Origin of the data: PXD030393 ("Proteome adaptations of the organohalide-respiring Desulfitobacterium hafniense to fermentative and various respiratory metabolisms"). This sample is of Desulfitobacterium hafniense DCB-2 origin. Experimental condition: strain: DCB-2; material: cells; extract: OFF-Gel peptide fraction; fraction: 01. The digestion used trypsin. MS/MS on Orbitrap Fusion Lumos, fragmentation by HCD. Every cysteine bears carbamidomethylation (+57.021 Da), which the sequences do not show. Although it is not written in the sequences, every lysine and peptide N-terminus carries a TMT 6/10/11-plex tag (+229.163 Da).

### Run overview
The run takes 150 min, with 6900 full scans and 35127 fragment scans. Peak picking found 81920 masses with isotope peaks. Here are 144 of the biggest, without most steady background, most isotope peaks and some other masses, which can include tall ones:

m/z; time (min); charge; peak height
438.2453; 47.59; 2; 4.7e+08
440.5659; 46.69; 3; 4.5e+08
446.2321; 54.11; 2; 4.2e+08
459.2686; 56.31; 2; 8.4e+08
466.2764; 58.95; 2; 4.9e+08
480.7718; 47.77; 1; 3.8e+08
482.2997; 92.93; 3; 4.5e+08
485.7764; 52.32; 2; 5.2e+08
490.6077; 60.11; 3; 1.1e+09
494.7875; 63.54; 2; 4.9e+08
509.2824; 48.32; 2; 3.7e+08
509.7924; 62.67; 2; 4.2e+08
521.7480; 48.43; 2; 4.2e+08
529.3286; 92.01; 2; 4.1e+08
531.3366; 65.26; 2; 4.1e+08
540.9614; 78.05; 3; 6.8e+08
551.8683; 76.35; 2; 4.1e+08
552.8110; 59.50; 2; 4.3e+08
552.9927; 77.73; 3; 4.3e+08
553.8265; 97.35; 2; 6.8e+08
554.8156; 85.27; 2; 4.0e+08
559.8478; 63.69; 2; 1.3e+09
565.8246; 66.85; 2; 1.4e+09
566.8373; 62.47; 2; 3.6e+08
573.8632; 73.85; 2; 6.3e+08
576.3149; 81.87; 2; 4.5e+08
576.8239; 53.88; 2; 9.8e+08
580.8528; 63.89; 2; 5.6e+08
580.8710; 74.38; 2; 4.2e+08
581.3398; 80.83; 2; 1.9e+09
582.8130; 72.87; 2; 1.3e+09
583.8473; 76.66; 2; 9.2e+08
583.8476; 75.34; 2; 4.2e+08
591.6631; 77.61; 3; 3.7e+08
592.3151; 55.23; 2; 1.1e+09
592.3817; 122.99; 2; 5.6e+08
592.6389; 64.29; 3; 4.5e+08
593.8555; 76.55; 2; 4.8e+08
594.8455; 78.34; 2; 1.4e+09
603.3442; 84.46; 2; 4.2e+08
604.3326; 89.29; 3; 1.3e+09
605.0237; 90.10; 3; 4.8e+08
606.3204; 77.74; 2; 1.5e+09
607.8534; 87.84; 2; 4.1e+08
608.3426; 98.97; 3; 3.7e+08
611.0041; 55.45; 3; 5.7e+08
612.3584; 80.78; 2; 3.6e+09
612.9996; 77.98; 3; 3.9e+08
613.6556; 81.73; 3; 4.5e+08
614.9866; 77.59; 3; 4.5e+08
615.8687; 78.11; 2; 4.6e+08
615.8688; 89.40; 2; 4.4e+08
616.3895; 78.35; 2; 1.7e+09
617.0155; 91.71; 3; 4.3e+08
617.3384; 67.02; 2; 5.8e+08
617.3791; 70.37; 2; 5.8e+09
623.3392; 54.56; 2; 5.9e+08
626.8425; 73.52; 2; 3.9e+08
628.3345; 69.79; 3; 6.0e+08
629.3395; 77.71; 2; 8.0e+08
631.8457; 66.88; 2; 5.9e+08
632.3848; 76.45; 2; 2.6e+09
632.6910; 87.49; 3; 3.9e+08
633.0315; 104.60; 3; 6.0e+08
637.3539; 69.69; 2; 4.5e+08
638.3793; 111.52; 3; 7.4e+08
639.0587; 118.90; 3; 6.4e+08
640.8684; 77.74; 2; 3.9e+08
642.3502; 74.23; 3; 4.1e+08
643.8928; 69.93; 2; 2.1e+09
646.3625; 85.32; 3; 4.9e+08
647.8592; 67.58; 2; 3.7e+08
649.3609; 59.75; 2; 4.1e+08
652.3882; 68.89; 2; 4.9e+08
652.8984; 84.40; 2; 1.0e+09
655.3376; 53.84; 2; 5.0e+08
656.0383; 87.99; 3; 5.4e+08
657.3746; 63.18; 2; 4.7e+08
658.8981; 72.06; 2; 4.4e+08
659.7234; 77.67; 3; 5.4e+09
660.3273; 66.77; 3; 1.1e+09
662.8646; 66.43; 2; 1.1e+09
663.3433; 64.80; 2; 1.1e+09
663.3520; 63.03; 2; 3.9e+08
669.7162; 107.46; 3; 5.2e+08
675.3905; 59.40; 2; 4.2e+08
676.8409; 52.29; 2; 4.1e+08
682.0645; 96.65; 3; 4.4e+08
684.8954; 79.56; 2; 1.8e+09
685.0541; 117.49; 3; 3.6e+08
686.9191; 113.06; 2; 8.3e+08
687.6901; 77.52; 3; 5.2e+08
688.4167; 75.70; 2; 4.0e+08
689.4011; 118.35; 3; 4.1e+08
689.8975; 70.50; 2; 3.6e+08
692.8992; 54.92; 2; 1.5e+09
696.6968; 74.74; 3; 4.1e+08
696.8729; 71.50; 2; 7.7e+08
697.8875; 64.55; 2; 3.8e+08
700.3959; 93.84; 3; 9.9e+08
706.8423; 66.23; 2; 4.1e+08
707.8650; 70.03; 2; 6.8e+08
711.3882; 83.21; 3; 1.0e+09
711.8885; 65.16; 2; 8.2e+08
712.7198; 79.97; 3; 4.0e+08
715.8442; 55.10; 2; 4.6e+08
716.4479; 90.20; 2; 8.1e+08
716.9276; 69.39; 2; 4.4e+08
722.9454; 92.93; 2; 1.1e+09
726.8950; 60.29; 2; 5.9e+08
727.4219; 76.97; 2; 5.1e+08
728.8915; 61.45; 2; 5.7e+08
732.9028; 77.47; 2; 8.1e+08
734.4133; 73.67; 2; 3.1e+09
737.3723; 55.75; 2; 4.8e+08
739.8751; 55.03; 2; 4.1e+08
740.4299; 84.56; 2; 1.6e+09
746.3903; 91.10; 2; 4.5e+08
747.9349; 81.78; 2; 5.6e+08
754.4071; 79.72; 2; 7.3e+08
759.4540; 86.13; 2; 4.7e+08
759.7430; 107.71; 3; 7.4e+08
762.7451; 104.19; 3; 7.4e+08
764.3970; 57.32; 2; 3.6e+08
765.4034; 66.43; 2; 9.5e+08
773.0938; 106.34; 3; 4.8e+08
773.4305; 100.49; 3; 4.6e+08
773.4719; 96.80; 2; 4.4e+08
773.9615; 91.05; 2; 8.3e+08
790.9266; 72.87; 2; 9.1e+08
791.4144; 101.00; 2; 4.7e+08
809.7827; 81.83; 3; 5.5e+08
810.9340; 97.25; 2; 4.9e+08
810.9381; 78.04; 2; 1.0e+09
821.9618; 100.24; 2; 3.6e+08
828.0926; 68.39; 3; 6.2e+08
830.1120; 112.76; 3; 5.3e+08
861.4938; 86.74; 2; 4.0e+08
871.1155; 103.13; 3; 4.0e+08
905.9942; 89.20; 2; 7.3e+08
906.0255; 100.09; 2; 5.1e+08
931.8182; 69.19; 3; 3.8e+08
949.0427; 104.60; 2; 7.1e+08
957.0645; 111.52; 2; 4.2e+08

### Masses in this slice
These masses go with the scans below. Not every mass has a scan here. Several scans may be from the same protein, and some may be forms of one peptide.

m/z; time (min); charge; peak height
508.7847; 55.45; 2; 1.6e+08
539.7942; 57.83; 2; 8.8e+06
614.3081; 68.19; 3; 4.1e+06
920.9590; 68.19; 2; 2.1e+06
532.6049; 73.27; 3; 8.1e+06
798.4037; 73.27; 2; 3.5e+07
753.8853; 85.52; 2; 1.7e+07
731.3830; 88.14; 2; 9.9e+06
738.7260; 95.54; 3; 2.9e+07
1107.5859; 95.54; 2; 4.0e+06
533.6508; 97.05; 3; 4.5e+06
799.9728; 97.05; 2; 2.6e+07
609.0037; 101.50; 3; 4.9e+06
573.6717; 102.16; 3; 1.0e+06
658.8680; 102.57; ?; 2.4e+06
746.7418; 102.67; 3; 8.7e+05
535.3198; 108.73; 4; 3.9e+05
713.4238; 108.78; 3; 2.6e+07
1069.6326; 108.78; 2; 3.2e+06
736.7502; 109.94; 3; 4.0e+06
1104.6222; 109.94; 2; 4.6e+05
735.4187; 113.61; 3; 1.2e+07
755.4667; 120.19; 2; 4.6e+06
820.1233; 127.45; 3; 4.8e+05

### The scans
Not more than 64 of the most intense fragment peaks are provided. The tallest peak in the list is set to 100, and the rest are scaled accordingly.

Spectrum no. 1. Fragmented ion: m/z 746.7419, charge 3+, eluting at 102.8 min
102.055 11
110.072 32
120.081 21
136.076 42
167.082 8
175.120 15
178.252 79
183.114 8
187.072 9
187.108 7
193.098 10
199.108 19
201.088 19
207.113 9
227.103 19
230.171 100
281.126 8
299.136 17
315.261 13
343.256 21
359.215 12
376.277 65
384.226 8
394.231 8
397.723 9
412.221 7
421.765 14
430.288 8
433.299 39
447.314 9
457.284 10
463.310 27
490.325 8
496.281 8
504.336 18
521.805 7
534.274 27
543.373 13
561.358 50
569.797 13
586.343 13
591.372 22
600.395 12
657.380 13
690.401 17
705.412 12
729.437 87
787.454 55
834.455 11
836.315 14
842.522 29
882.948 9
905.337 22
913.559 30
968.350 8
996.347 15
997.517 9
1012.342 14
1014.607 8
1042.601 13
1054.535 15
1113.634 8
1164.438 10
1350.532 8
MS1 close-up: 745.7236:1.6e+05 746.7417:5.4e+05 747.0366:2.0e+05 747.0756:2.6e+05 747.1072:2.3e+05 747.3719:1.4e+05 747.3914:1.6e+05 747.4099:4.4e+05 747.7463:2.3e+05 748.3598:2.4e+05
Top hit: LSIGEIAEAAGYENQSK
Conf.: very high, 99%
Other candidates: none in contention
Labelled peaks: 376.277 y1+, 463.310 y2+, 591.372 y3+, 705.412 y4+, 834.455 y5+, 997.517 y6+, 1054.535 y7+, 343.256 b1+, 430.288 b2+, 543.373 b3+, 600.395 b4+, 729.437 b5+, 842.522 b6+, 913.559 b7+, 1042.601 b8+, 1113.634 b9+, 315.261 a1+, 1014.607 a8+, 102.055 imm E, 136.076 imm Y, 230.171 tag ion

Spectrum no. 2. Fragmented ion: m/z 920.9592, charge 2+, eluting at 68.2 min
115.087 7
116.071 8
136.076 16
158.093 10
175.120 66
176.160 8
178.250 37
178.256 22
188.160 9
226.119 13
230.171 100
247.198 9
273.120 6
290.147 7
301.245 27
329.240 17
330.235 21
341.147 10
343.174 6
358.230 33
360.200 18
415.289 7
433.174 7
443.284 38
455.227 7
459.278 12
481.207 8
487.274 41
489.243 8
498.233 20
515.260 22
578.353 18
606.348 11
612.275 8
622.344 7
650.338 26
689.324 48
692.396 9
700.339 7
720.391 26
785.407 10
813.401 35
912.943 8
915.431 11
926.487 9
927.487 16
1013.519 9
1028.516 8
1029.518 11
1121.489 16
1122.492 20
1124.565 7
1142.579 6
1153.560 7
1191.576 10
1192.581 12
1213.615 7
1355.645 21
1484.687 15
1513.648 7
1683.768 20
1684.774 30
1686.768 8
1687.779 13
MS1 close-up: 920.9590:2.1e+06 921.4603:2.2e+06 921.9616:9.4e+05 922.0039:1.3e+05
Top hit: QEYYLSQANPQDR
Conf.: very high, 99%
Other candidates: none in contention
Labelled peaks: 175.120 y1+, 290.147 y2+, 515.260 y4+, 700.339 y6+, 915.431 y8+, 1028.516 y9+, 1191.576 y10+, 358.230 b1+, 487.274 b2+, 650.338 b3+, 813.401 b4+, 926.487 b5+, 1013.519 b6+, 158.093 y1-NH3+, 273.120 y2-NH3+, 498.233 y4-NH3+, 612.275 y5-NH3+, 330.235 a1+, 459.278 a2+, 622.344 a3+, 785.407 a4+, 341.147 int. PQD, 136.076 imm Y, 230.171 tag ion, 1192.581 y10+ M+1

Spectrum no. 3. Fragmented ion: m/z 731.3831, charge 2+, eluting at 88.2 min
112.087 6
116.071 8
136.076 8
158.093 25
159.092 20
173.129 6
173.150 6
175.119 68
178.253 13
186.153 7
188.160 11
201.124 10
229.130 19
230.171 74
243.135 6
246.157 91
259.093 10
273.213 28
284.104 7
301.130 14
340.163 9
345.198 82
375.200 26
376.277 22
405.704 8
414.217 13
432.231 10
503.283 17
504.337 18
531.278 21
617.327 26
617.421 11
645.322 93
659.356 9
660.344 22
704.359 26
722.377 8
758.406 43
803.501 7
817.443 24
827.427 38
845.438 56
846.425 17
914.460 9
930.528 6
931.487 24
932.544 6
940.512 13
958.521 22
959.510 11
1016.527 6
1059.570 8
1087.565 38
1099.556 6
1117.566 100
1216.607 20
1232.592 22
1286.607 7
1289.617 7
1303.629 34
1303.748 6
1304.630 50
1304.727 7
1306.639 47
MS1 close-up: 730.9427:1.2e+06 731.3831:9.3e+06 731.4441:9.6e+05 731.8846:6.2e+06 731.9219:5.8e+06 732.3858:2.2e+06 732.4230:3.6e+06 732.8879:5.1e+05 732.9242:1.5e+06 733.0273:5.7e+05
Top hit: DWNISLEEAR
Conf.: very high, 99%
Other candidates: none in contention
Labelled peaks: 175.119 y1+, 246.157 y2+, 375.200 y3+, 617.327 y5+, 704.359 y6+, 817.443 y7+, 931.487 y8+, 1117.566 y9+, 345.198 b1+, 531.278 b2+, 645.322 b3+, 758.406 b4+, 845.438 b5+, 958.521 b6+, 1087.565 b7+, 1216.607 b8+, 158.093 y1-NH3+, 229.130 y2-NH3+, 914.460 y8-NH3+, 1099.556 y9-H2O+, 827.427 b5-H2O+, 940.512 b6-H2O+, 503.283 a2+, 930.528 a6+, 1059.570 a7+, 722.377 p-H2O++, 173.129 int. IS-CO, 201.124 int. IS, 243.135 int. LE, 259.093 int. EE, 301.130 int. WN, 414.217 int. WNI, 112.087 imm R-NH3, 159.092 imm W, 230.171 tag ion

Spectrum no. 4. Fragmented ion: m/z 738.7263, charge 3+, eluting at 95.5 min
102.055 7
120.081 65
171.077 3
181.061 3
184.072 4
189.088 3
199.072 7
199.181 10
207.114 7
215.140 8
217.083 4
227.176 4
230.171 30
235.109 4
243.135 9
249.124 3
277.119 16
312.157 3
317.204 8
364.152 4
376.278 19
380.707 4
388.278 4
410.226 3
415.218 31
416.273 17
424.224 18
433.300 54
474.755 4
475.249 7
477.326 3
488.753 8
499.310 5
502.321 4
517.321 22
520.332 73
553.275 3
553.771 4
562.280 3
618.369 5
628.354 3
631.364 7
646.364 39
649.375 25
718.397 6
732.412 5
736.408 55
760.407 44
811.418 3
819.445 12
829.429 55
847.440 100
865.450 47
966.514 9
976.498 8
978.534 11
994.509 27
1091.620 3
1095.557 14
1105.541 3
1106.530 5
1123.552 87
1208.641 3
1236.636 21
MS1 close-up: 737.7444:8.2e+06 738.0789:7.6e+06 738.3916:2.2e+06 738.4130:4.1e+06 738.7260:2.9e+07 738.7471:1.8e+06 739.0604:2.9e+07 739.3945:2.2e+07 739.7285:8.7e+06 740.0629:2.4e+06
Top hit: SVTENSFELIESESGK
Conf.: very high, 99%
Other candidates: none in contention
Labelled peaks: 376.278 y1+, 433.300 y2+, 520.332 y3+, 649.375 y4+, 736.408 y5+, 865.450 y6+, 978.534 y7+, 1091.620 y8+, 317.204 b1+, 416.273 b2+, 517.321 b3+, 646.364 b4+, 760.407 b5+, 847.440 b6+, 994.509 b7+, 1123.552 b8+, 1236.636 b9+, 502.321 y3-H2O+, 631.364 y4-H2O+, 718.397 y5-H2O+, 424.224 y6-H2O++, 499.310 b3-H2O+, 628.354 b4-H2O+, 829.429 b6-H2O+, 976.498 b7-H2O+, 1105.541 b8-H2O+, 1106.530 b8-NH3+, 388.278 a2+, 618.369 a4+, 732.412 a5+, 819.445 a6+, 966.514 a7+, 1095.557 a8+, 1208.641 a9+, 189.088 int. ES-CO, 199.072 int. ES-H2O, 199.181 int. LI-CO, 207.114 int. SF-CO, 215.140 int. EL-CO, 217.083 int. ES, 227.176 int. LI, 235.109 int. SF, 243.135 int. EL, 249.124 int. FE-CO, 277.119 int. FE, 364.152 int. SFE, 102.055 imm E, 120.081 imm F, 230.171 tag ion

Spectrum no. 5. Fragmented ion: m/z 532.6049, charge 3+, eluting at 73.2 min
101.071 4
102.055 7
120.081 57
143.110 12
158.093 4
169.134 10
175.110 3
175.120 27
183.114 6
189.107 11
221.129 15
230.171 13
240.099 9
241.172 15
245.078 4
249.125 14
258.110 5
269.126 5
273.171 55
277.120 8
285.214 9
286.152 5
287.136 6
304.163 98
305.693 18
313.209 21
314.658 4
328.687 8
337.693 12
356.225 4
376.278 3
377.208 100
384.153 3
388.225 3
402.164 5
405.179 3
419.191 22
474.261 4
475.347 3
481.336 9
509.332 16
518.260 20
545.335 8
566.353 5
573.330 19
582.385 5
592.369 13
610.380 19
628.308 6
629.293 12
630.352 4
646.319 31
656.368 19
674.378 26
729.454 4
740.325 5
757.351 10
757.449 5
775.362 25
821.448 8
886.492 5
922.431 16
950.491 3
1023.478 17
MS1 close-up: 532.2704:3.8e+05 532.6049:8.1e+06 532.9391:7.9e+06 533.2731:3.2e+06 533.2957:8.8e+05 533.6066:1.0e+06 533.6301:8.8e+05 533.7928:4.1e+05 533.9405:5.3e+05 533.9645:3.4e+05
Top hit: M[Oxidation]PVTFEQVDER
Conf.: very high, 99%
Other candidates: none in contention
Labelled peaks: 175.120 y1+, 304.163 y2+, 419.191 y3+, 518.260 y4+, 646.319 y5+, 775.362 y6+, 922.431 y7+, 1023.478 y8+, 377.208 b1+, 474.261 b2+, 573.330 b3+, 674.378 b4+, 821.448 b5+, 950.491 b6+, 158.093 y1-NH3+, 286.152 y2-H2O+, 287.136 y2-NH3+, 402.164 y3-NH3+, 628.308 y5-H2O+, 629.293 y5-NH3+, 314.658 y5-H2O++, 757.351 y6-H2O+, 509.332 b3-CH4SO+, 610.380 b4-CH4SO+, 656.368 b4-H2O+, 757.449 b5-CH4SO+, 886.492 b6-CH4SO+, 545.335 a3+, 221.129 int. TF-CO, 240.099 int. EQ-H2O, 245.078 int. DE, 249.125 int. TF, 258.110 int. EQ, 277.120 int. FE, 405.179 int. FEQ, 101.071 imm Q, 102.055 imm E, 120.081 imm F, 230.171 tag ion

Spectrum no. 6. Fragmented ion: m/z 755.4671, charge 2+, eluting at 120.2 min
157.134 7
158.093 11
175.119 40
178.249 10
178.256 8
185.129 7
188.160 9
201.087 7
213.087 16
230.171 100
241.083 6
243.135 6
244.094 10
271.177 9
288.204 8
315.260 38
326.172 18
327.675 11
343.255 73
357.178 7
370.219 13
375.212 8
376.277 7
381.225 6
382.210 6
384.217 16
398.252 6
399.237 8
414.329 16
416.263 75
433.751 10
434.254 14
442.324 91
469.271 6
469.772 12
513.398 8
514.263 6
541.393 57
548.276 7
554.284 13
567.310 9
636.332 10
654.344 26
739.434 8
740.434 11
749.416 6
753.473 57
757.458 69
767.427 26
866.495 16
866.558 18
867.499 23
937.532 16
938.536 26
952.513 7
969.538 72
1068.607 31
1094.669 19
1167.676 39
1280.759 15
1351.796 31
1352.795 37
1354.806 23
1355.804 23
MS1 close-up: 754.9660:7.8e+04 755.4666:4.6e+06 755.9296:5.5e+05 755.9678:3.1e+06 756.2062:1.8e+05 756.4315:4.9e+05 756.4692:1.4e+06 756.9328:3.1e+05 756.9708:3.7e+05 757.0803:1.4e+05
Top hit: LVVPDLLDQLR
Conf.: very high, 99%
Other candidates: none in contention
Labelled peaks: 175.119 y1+, 288.204 y2+, 416.263 y3+, 757.458 y6+, 969.538 y8+, 1068.607 y9+, 1167.676 y10+, 343.255 b1+, 442.324 b2+, 541.393 b3+, 753.473 b5+, 866.558 b6+, 1094.669 b8+, 158.093 y1-NH3+, 271.177 y2-NH3+, 398.252 y3-H2O+, 399.237 y3-NH3+, 514.263 y4-NH3+, 740.434 y6-NH3+, 952.513 y8-NH3+, 315.260 a1+, 414.329 a2+, 513.398 a3+, 213.087 int. PD, 244.094 int. DQ, 326.172 int. PDL, 357.178 int. LDQ, 554.284 int. PDLLD, 230.171 tag ion

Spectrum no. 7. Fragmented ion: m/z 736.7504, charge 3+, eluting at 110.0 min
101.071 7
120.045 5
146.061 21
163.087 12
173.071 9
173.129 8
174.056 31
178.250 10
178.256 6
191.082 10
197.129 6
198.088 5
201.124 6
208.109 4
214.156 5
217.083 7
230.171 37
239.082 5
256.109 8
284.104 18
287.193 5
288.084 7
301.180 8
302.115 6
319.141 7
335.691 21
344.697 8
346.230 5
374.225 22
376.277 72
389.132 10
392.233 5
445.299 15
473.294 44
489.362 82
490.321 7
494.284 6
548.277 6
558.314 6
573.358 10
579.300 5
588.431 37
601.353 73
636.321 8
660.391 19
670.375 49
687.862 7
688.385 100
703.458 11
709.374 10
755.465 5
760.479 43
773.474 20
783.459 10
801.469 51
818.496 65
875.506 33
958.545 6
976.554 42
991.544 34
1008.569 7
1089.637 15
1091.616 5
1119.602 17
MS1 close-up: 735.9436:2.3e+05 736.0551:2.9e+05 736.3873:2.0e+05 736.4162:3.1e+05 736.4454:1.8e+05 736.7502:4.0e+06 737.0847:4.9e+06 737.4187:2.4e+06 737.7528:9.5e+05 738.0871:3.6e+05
Top hit: GSVQSLW[Trp->Kynurenin]QLTDGDVLK
Conf.: high, 90%
Other candidates: none in contention
Labelled peaks: 376.277 y1+, 489.362 y2+, 588.431 y3+, 703.458 y4+, 760.479 y5+, 875.506 y6+, 976.554 y7+, 1089.637 y8+, 287.193 b1+, 374.225 b2+, 473.294 b3+, 601.353 b4+, 688.385 b5+, 801.469 b6+, 991.544 b7+, 1119.602 b8+, 958.545 y7-H2O+, 670.375 b5-H2O+, 783.459 b6-H2O+, 346.230 a2+, 445.299 a3+, 573.358 a4+, 660.391 a5+, 773.474 a6+, 1091.616 a8+, 173.129 int. SL-CO, 201.124 int. SL, 217.083 int. TD, 288.084 int. DGD, 319.141 int. W[Trp->Kynurenin]Q, 389.132 int. TDGD, 101.071 imm Q, 230.171 tag ion

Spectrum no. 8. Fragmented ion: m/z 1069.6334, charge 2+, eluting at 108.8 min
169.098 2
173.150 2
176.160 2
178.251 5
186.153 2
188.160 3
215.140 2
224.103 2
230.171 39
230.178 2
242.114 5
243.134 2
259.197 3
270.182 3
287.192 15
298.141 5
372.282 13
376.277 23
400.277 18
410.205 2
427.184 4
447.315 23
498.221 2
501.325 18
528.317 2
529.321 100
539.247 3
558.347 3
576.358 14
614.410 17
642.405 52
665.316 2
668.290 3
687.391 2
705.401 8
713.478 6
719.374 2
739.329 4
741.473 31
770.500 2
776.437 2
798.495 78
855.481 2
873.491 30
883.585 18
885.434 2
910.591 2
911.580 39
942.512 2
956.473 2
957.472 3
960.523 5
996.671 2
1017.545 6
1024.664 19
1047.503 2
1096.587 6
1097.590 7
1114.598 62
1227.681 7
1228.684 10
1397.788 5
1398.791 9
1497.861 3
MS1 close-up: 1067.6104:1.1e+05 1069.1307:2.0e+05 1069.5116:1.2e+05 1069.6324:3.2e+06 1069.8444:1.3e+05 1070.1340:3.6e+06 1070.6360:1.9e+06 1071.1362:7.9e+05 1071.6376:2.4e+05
Top hit: GLEIVGIIPGSPAEEAK
Conf.: very high, 99%
Other candidates: none in contention
Labelled peaks: 376.277 y1+, 447.315 y2+, 576.358 y3+, 705.401 y4+, 776.437 y5+, 873.491 y6+, 960.523 y7+, 1017.545 y8+, 1114.598 y9+, 1227.681 y10+, 1397.788 y12+, 287.192 b1+, 400.277 b2+, 529.321 b3+, 642.405 b4+, 741.473 b5+, 798.495 b6+, 911.580 b7+, 1024.664 b8+, 558.347 y3-H2O+, 687.391 y4-H2O+, 855.481 y6-H2O+, 942.512 y7-H2O+, 1096.587 y9-H2O+, 259.197 a1+, 372.282 a2+, 501.325 a3+, 614.410 a4+, 713.478 a5+, 770.500 a6+, 883.585 a7+, 996.671 a8+, 169.098 int. PA, 215.140 int. LE-CO, 224.103 int. PGS-H2O, 242.114 int. PGS, 243.134 int. LE, 270.182 int. IVG, 298.141 int. PAE, 410.205 int. PGSPA, 427.184 int. PAEE, 498.221 int. PAEEA, 539.247 int. PGSPAE, 230.171 tag ion, 1097.590 y9-H2O+ M+1, 1228.684 y10+ M+1

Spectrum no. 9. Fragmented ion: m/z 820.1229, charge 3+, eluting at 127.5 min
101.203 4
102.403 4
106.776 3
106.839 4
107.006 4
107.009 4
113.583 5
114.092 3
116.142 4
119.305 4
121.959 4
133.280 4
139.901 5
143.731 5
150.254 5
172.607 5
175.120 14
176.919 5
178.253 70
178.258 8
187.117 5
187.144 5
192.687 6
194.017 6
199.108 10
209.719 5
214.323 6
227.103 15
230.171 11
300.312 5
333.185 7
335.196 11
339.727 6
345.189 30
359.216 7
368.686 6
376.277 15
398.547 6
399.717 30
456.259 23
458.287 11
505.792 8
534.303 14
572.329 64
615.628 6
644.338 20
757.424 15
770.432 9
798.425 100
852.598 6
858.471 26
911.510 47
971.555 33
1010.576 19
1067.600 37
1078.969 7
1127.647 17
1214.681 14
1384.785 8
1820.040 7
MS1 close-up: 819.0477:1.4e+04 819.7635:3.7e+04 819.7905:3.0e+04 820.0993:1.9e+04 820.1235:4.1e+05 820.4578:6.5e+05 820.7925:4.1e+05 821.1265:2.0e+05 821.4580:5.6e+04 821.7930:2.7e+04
Top hit: EVNPEIVGLSGVLTLALDSM[Oxidation]R
Conf.: high, 90%
Other candidates: none in contention
Labelled peaks: 175.120 y1+, 359.216 b1+, 458.287 b2+, 572.329 b3+, 798.425 b5+, 911.510 b6+, 1010.576 b7+, 1067.600 b8+, 345.189 y3-CH4SO+, 644.338 y6-CH4SO+, 757.424 y7-CH4SO+, 858.471 y8-CH4SO+, 971.555 y9-CH4SO+, 1127.647 y11-CH4SO+, 1214.681 y12-CH4SO+, 1384.785 y14-CH4SO+, 770.432 a5+, 230.171 tag ion

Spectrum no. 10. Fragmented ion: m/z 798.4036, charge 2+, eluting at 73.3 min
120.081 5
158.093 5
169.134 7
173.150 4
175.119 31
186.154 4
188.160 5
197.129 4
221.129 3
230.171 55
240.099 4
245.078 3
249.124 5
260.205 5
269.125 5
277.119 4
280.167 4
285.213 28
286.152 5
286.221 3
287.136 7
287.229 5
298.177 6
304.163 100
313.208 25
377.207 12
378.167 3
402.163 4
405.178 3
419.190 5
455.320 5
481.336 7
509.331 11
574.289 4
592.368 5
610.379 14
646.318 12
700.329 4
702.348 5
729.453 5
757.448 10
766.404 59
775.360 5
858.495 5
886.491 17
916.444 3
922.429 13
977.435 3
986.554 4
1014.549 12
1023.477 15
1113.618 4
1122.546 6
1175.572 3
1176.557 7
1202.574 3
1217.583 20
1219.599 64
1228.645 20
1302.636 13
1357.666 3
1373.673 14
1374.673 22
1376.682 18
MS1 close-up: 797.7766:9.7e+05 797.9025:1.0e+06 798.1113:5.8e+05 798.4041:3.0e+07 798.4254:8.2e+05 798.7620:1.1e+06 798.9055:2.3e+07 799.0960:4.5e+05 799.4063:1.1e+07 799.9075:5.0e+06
The same neutral mass as scan 5, in a different charge state and at about the same time. The peaks in common include that scan's b1+, y1+, y2+, y3+, y5+, y6+, y7+ and y8+.
Top hit: M[Oxidation]PVTFEQVDER
Conf.: very high, 99%
Other candidates: none in contention
Labelled peaks: 175.119 y1+, 304.163 y2+, 419.190 y3+, 646.318 y5+, 775.360 y6+, 922.429 y7+, 1023.477 y8+, 1122.546 y9+, 1219.599 y10+, 377.207 b1+, 158.093 y1-NH3+, 286.152 y2-H2O+, 287.136 y2-NH3+, 402.163 y3-NH3+, 1202.574 y10-NH3+, 509.331 b3-CH4SO+, 610.379 b4-CH4SO+, 757.448 b5-CH4SO+, 886.491 b6-CH4SO+, 1014.549 b7-CH4SO+, 1113.618 b8-CH4SO+, 1228.645 b9-CH4SO+, 766.404 p-CH4SO++, 280.167 int. PVT-H2O, 298.177 int. PVT, 378.167 int. TFE, 405.178 int. FEQ, 574.289 int. PVTFE, 702.348 int. PVTFEQ, 120.081 imm F, 230.171 tag ion

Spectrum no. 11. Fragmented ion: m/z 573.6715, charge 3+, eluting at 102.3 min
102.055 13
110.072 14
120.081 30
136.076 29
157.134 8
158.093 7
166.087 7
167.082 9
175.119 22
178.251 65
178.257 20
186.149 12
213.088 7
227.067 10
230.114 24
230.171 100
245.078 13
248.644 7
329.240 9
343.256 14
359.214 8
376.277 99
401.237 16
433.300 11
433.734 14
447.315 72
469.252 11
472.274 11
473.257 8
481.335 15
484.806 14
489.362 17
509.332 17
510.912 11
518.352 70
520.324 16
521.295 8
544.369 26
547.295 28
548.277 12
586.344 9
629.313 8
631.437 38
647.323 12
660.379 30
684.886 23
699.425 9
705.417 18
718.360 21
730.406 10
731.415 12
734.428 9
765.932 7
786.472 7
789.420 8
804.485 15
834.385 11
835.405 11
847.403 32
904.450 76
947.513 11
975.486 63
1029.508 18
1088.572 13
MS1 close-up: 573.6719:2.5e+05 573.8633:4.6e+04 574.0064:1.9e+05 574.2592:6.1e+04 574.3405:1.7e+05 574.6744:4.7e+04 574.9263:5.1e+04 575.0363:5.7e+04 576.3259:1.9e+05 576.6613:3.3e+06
Top hit: SETIEDAILAAK
Conf.: very high, 99%
Other candidates: none in contention
Labelled peaks: 376.277 y1+, 447.315 y2+, 518.352 y3+, 631.437 y4+, 547.295 b3+, 660.379 b4+, 789.420 b5+, 904.450 b6+, 975.486 b7+, 1088.572 b8+, 102.055 imm E, 230.171 tag ion

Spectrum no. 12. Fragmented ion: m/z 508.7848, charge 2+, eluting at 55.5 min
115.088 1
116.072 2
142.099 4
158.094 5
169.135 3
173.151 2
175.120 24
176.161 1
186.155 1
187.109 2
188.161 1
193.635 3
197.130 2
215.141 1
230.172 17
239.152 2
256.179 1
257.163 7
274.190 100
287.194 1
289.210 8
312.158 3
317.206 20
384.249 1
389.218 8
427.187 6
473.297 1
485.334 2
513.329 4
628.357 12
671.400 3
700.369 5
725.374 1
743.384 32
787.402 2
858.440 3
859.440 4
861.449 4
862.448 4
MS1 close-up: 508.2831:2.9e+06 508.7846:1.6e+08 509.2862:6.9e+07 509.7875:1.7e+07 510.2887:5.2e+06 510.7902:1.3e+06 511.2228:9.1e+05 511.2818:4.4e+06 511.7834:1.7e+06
Top hit: SPVDDVR
Conf.: high, 95%
Other candidates: none in contention
Labelled peaks: 175.120 y1+, 274.190 y2+, 389.218 y3+, 700.369 y6+, 317.206 b1+, 513.329 b3+, 628.357 b4+, 743.384 b5+, 158.094 y1-NH3+, 256.179 y2-H2O+, 257.163 y2-NH3+, 725.374 b5-H2O+, 289.210 a1+, 485.334 a3+, 169.135 int. PV-CO, 197.130 int. PV, 312.158 int. PVD, 427.187 int. PVDD, 230.172 tag ion

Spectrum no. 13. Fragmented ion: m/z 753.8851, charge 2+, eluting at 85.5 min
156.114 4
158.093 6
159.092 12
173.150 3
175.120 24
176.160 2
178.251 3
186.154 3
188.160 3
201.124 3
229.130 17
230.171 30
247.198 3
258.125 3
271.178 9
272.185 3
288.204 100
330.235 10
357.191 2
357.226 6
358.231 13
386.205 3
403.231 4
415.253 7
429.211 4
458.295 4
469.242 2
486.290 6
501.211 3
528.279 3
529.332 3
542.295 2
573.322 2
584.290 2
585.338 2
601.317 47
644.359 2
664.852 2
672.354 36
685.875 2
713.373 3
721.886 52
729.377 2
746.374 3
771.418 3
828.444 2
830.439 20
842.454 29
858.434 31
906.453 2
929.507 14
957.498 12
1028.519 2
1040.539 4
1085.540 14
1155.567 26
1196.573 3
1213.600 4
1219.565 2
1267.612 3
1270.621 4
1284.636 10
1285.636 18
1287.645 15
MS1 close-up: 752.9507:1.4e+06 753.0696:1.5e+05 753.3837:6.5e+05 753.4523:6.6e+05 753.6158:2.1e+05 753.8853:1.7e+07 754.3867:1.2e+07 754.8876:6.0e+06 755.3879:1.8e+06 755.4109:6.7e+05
Top hit: QGADAWVM[Oxidation]DLR
Conf.: very high, 99%
Other candidates: none in contention
Labelled peaks: 175.120 y1+, 288.204 y2+, 403.231 y3+, 906.453 y7+, 358.231 b1+, 415.253 b2+, 486.290 b3+, 601.317 b4+, 672.354 b5+, 858.434 b6+, 957.498 b7+, 1219.565 b9+, 158.093 y1-NH3+, 271.178 y2-NH3+, 386.205 y3-NH3+, 585.338 y5-CH4SO+, 771.418 y6-CH4SO+, 842.454 y7-CH4SO+, 1028.519 y9-CH4SO+, 1085.540 y10-CH4SO+, 584.290 b4-NH3+, 1040.539 b8-CH4SO+, 1155.567 b9-CH4SO+, 330.235 a1+, 458.295 a3+, 573.322 a4+, 644.359 a5+, 830.439 a6+, 929.507 a7+, 721.886 p-CH4SO++, 258.125 int. AW, 357.191 int. AWV, 159.092 imm W, 230.171 tag ion

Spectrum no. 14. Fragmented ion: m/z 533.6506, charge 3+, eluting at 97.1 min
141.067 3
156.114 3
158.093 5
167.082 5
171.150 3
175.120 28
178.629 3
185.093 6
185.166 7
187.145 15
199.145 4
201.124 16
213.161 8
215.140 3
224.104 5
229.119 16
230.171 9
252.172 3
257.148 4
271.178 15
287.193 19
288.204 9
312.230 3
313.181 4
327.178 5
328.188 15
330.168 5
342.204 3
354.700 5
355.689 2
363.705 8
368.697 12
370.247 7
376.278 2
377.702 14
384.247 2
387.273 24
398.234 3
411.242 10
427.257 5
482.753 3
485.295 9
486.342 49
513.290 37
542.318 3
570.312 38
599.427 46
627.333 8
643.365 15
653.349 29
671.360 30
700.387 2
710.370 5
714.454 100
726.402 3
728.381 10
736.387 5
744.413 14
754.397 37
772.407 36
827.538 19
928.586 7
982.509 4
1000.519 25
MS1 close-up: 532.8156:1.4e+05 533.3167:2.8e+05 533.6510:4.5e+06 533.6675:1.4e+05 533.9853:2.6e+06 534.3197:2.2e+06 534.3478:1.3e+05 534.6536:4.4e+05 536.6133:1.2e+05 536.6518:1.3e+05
Top hit: GPEGTTIDIVVLR
Conf.: very high, 99%
Other candidates: none in contention
Labelled peaks: 175.120 y1+, 288.204 y2+, 387.273 y3+, 486.342 y4+, 599.427 y5+, 714.454 y6+, 827.538 y7+, 928.586 y8+, 287.193 b1+, 384.247 b2+, 513.290 b3+, 570.312 b4+, 671.360 b5+, 772.407 b6+, 1000.519 b8+, 158.093 y1-NH3+, 271.178 y2-NH3+, 370.247 y3-NH3+, 653.349 b5-H2O+, 754.397 b6-H2O+, 982.509 b8-H2O+, 485.295 a3+, 542.318 a4+, 643.365 a5+, 744.413 a6+, 171.150 int. VV-CO, 185.166 int. IV-CO, 187.145 int. TI-CO, 199.145 int. VV, 201.124 int. ID-CO, 213.161 int. IV, 215.140 int. TI, 229.119 int. ID, 312.230 int. IVV, 328.188 int. DIV, 330.168 int. TID, 342.204 int. IDI, 427.257 int. DIVV, 230.171 tag ion

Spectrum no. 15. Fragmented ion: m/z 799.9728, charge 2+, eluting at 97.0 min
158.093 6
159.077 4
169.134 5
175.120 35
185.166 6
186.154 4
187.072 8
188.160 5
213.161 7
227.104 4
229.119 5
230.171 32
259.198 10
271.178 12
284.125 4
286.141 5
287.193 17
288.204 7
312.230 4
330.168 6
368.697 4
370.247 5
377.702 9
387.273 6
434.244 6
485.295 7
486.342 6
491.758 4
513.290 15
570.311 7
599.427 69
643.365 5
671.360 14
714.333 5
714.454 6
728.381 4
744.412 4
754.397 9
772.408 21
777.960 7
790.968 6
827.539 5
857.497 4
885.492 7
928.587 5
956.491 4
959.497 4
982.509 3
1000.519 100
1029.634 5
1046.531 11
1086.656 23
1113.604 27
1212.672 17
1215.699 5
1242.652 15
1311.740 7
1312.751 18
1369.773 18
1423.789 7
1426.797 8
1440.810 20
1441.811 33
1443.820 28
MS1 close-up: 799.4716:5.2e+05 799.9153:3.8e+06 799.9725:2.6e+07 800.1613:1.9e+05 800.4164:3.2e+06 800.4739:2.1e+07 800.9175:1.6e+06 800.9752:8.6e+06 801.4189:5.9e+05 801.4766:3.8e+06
Same neutral mass as scan 14, at another charge and at about the same time. The peaks in common include that scan's y1+, y2+, y3+, y4+, y5+, y6+, y7+ and y8+.
Top hit: GPEGTTIDIVVLR
Conf.: very high, 99%
Other candidates: none in contention
Labelled peaks: 175.120 y1+, 288.204 y2+, 387.273 y3+, 486.342 y4+, 599.427 y5+, 714.454 y6+, 827.539 y7+, 928.587 y8+, 1029.634 y9+, 1086.656 y10+, 1215.699 y11+, 1312.751 y12+, 287.193 b1+, 513.290 b3+, 570.311 b4+, 671.360 b5+, 772.408 b6+, 885.492 b7+, 1000.519 b8+, 1113.604 b9+, 1212.672 b10+, 1311.740 b11+, 158.093 y1-NH3+, 271.178 y2-NH3+, 370.247 y3-NH3+, 754.397 b6-H2O+, 982.509 b8-H2O+, 259.198 a1+, 485.295 a3+, 643.365 a5+, 744.412 a6+, 857.497 a7+, 790.968 p-H2O++, 159.077 int. GT, 185.166 int. IV-CO, 187.072 int. EG, 213.161 int. IV, 227.104 int. PE, 229.119 int. ID, 284.125 int. PEG, 312.230 int. IVV, 330.168 int. TID, 230.171 tag ion

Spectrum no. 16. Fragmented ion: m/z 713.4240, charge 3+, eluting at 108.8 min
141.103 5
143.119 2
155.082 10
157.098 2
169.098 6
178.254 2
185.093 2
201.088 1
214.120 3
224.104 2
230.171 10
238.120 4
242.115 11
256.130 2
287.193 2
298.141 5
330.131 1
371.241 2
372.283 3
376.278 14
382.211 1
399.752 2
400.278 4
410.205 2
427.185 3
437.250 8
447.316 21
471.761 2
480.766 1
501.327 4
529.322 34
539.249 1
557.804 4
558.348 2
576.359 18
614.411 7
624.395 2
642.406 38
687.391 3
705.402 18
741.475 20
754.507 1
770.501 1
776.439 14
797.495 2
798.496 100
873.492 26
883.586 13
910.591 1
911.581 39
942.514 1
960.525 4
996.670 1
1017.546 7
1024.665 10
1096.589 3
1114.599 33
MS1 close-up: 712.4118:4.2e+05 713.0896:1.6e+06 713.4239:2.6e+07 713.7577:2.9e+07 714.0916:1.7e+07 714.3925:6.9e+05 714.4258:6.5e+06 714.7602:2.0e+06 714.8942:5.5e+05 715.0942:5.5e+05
The same neutral mass as scan 8, in a different charge state and at about the same time. Recurring here: scan 8's y2+, y3+, y4+, y5+, y6+, y7+, y8+ and y9+.
Top hit: GLEIVGIIPGSPAEEAK
Conf.: very high, 99%
Other candidates: none in contention
Labelled peaks: 376.278 y1+, 447.316 y2+, 576.359 y3+, 705.402 y4+, 776.439 y5+, 873.492 y6+, 437.250 y6++, 960.525 y7+, 480.766 y7++, 1017.546 y8+, 1114.599 y9+, 557.804 y9++, 287.193 b1+, 400.278 b2+, 529.322 b3+, 642.406 b4+, 741.475 b5+, 798.496 b6+, 911.581 b7+, 1024.665 b8+, 558.348 y3-H2O+, 687.391 y4-H2O+, 942.514 y7-H2O+, 471.761 y7-H2O++, 1096.589 y9-H2O+, 624.395 b4-H2O+, 372.283 a2+, 501.327 a3+, 614.411 a4+, 770.501 a6+, 883.586 a7+, 996.670 a8+, 141.103 int. PA-CO, 155.082 int. PG, 157.098 int. VG, 169.098 int. PA, 185.093 int. SP, 201.088 int. AE, 224.104 int. PGS-H2O, 238.120 int. SPA-H2O, 242.115 int. PGS, 256.130 int. SPA, 298.141 int. PAE, 330.131 int. AEE, 410.205 int. PGSPA, 427.185 int. PAEE, 539.249 int. PGSPAE, 230.171 tag ion

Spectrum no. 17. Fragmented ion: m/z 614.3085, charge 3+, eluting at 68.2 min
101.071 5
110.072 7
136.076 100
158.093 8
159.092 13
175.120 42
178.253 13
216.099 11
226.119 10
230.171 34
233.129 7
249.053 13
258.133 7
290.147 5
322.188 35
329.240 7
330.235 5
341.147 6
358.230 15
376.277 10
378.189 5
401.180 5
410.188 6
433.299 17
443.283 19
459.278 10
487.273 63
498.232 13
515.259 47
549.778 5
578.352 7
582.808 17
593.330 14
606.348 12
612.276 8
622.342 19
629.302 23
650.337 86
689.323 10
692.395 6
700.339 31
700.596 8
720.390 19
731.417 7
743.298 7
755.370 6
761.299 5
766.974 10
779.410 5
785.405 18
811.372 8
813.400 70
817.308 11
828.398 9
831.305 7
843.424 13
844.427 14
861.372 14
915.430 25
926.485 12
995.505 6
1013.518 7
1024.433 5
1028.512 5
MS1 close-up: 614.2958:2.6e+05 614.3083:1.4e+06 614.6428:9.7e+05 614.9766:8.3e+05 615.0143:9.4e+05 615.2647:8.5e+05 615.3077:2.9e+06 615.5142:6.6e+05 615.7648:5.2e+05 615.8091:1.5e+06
Same neutral mass as scan 2, in a different charge state and at about the same time. Shared peaks include scan 2's b5+, b6+, y1+, y2+, y4+, y6+, y8+ and y9+.
Top hit: QEYYLSQANPQDR
Conf.: very high, 99%
Other candidates: none in contention
Labelled peaks: 175.120 y1+, 290.147 y2+, 515.259 y4+, 258.133 y4++, 629.302 y5+, 700.339 y6+, 828.398 y7+, 915.430 y8+, 1028.512 y9+, 358.230 b1+, 487.273 b2+, 650.337 b3+, 813.400 b4+, 926.485 b5+, 1013.518 b6+, 158.093 y1-NH3+, 401.180 y3-NH3+, 498.232 y4-NH3+, 612.276 y5-NH3+, 811.372 y7-NH3+, 995.505 b6-H2O+, 330.235 a1+, 459.278 a2+, 622.342 a3+, 785.405 a4+, 216.099 int. SQ, 226.119 int. PQ, 341.147 int. PQD, 101.071 imm Q, 136.076 imm Y, 230.171 tag ion

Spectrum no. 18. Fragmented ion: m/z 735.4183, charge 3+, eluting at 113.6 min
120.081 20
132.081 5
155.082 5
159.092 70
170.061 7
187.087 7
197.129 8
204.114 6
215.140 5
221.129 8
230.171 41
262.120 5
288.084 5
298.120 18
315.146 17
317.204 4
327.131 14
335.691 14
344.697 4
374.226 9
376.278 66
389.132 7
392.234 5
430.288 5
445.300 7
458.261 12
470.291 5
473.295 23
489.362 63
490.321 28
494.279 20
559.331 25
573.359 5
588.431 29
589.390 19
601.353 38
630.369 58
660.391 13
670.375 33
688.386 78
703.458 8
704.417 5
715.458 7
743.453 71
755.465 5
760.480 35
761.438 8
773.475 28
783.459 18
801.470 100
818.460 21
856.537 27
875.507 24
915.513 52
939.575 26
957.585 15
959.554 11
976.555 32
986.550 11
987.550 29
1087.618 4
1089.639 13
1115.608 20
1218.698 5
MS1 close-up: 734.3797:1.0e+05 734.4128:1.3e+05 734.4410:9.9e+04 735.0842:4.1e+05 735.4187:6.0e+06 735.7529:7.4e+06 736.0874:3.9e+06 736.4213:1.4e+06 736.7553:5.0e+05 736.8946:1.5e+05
Against scan 7, the neutral mass is about 4.00 Da lighter. The peaks in common include that scan's y1+, y2+, y3+, y4+, y5+, y6+, y7+ and y8+. Shifted by that mass: that scan's b7+ to 987.550, b8+ to 1115.608.
Top hit: GSVQSLWQLTDGDVLK
Conf.: very high, 99%
Other candidates: none in contention
Labelled peaks: 376.278 y1+, 489.362 y2+, 588.431 y3+, 703.458 y4+, 760.480 y5+, 875.507 y6+, 976.555 y7+, 1089.639 y8+, 374.226 b2+, 473.295 b3+, 601.353 b4+, 688.386 b5+, 801.470 b6+, 987.550 b7+, 1115.608 b8+, 743.453 y5-NH3+, 670.375 b5-H2O+, 783.459 b6-H2O+, 445.300 a3+, 573.359 a4+, 660.391 a5+, 773.475 a6+, 959.554 a7+, 1087.618 a8+, 197.129 int. LT-H2O, 215.140 int. LT, 288.084 int. DGD, 315.146 int. WQ, 389.132 int. TDGD, 159.092 imm W, 230.171 tag ion

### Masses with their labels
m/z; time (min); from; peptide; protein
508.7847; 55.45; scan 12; SPVDDVR; Carboxyl-terminal protease (B8FVN0)
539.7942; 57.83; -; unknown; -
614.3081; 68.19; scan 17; QEYYLSQANPQDR; IstB domain protein ATP-binding protein (B8FX90)
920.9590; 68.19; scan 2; QEYYLSQANPQDR; IstB domain protein ATP-binding protein (B8FX90)
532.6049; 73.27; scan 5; M[Oxidation]PVTFEQVDER; Carboxyl-terminal protease (B8FVN0)
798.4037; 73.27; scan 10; M[Oxidation]PVTFEQVDER; Carboxyl-terminal protease (B8FVN0)
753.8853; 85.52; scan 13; QGADAWVM[Oxidation]DLR; Carboxyl-terminal protease (B8FVN0)
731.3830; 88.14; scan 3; DWNISLEEAR; Carboxyl-terminal protease (B8FVN0)
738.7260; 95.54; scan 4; SVTENSFELIESESGK; Carboxyl-terminal protease (B8FVN0)
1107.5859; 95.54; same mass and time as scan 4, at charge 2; SVTENSFELIESESGK; Carboxyl-terminal protease (B8FVN0)
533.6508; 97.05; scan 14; GPEGTTIDIVVLR; Carboxyl-terminal protease (B8FVN0)
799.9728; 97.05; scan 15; GPEGTTIDIVVLR; Carboxyl-terminal protease (B8FVN0)
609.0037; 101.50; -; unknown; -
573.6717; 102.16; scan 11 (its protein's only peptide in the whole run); SETIEDAILAAK; Serine aminopeptidase S33 domain-containing protein (B8FPE2) (rests on one peptide)
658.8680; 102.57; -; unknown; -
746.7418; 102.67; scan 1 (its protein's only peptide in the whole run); LSIGEIAEAAGYENQSK; Transcriptional regulator, AraC family (B8FSX5) (rests on one peptide)
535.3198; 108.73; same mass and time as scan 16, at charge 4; GLEIVGIIPGSPAEEAK; Carboxyl-terminal protease (B8FVN0)
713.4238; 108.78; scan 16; GLEIVGIIPGSPAEEAK; Carboxyl-terminal protease (B8FVN0)
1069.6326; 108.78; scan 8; GLEIVGIIPGSPAEEAK; Carboxyl-terminal protease (B8FVN0)
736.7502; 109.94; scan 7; GSVQSLW[Trp->Kynurenin]QLTDGDVLK; Carboxyl-terminal protease (B8FVN0)
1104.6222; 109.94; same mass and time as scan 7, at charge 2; GSVQSLW[Trp->Kynurenin]QLTDGDVLK; Carboxyl-terminal protease (B8FVN0)
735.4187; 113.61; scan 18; GSVQSLWQLTDGDVLK; Carboxyl-terminal protease (B8FVN0)
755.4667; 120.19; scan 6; LVVPDLLDQLR; IstB domain protein ATP-binding protein (B8FX90)
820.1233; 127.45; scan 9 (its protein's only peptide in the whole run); EVNPEIVGLSGVLTLALDSM[Oxidation]R; Cobalamin B12-binding domain protein (B8FVZ8) (rests on one peptide)

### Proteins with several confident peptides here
- Scans 2, 6 and 17: 2 peptides of IstB domain protein ATP-binding protein (Dhaf_2785, B8FX90). These scans cover residues 87-99 and 159-169 of its 275 residues.
- Scans 3, 4, 5, 7, 8, 10, 12, 13, 14, 15, 16 and 18: 8 peptides of Carboxyl-terminal protease (Dhaf_4427, B8FVN0). These scans cover residues 42-48, 113-129, 158-170, 224-234, 319-334, 397-406, 481-496 and 498-508 of its 554 residues.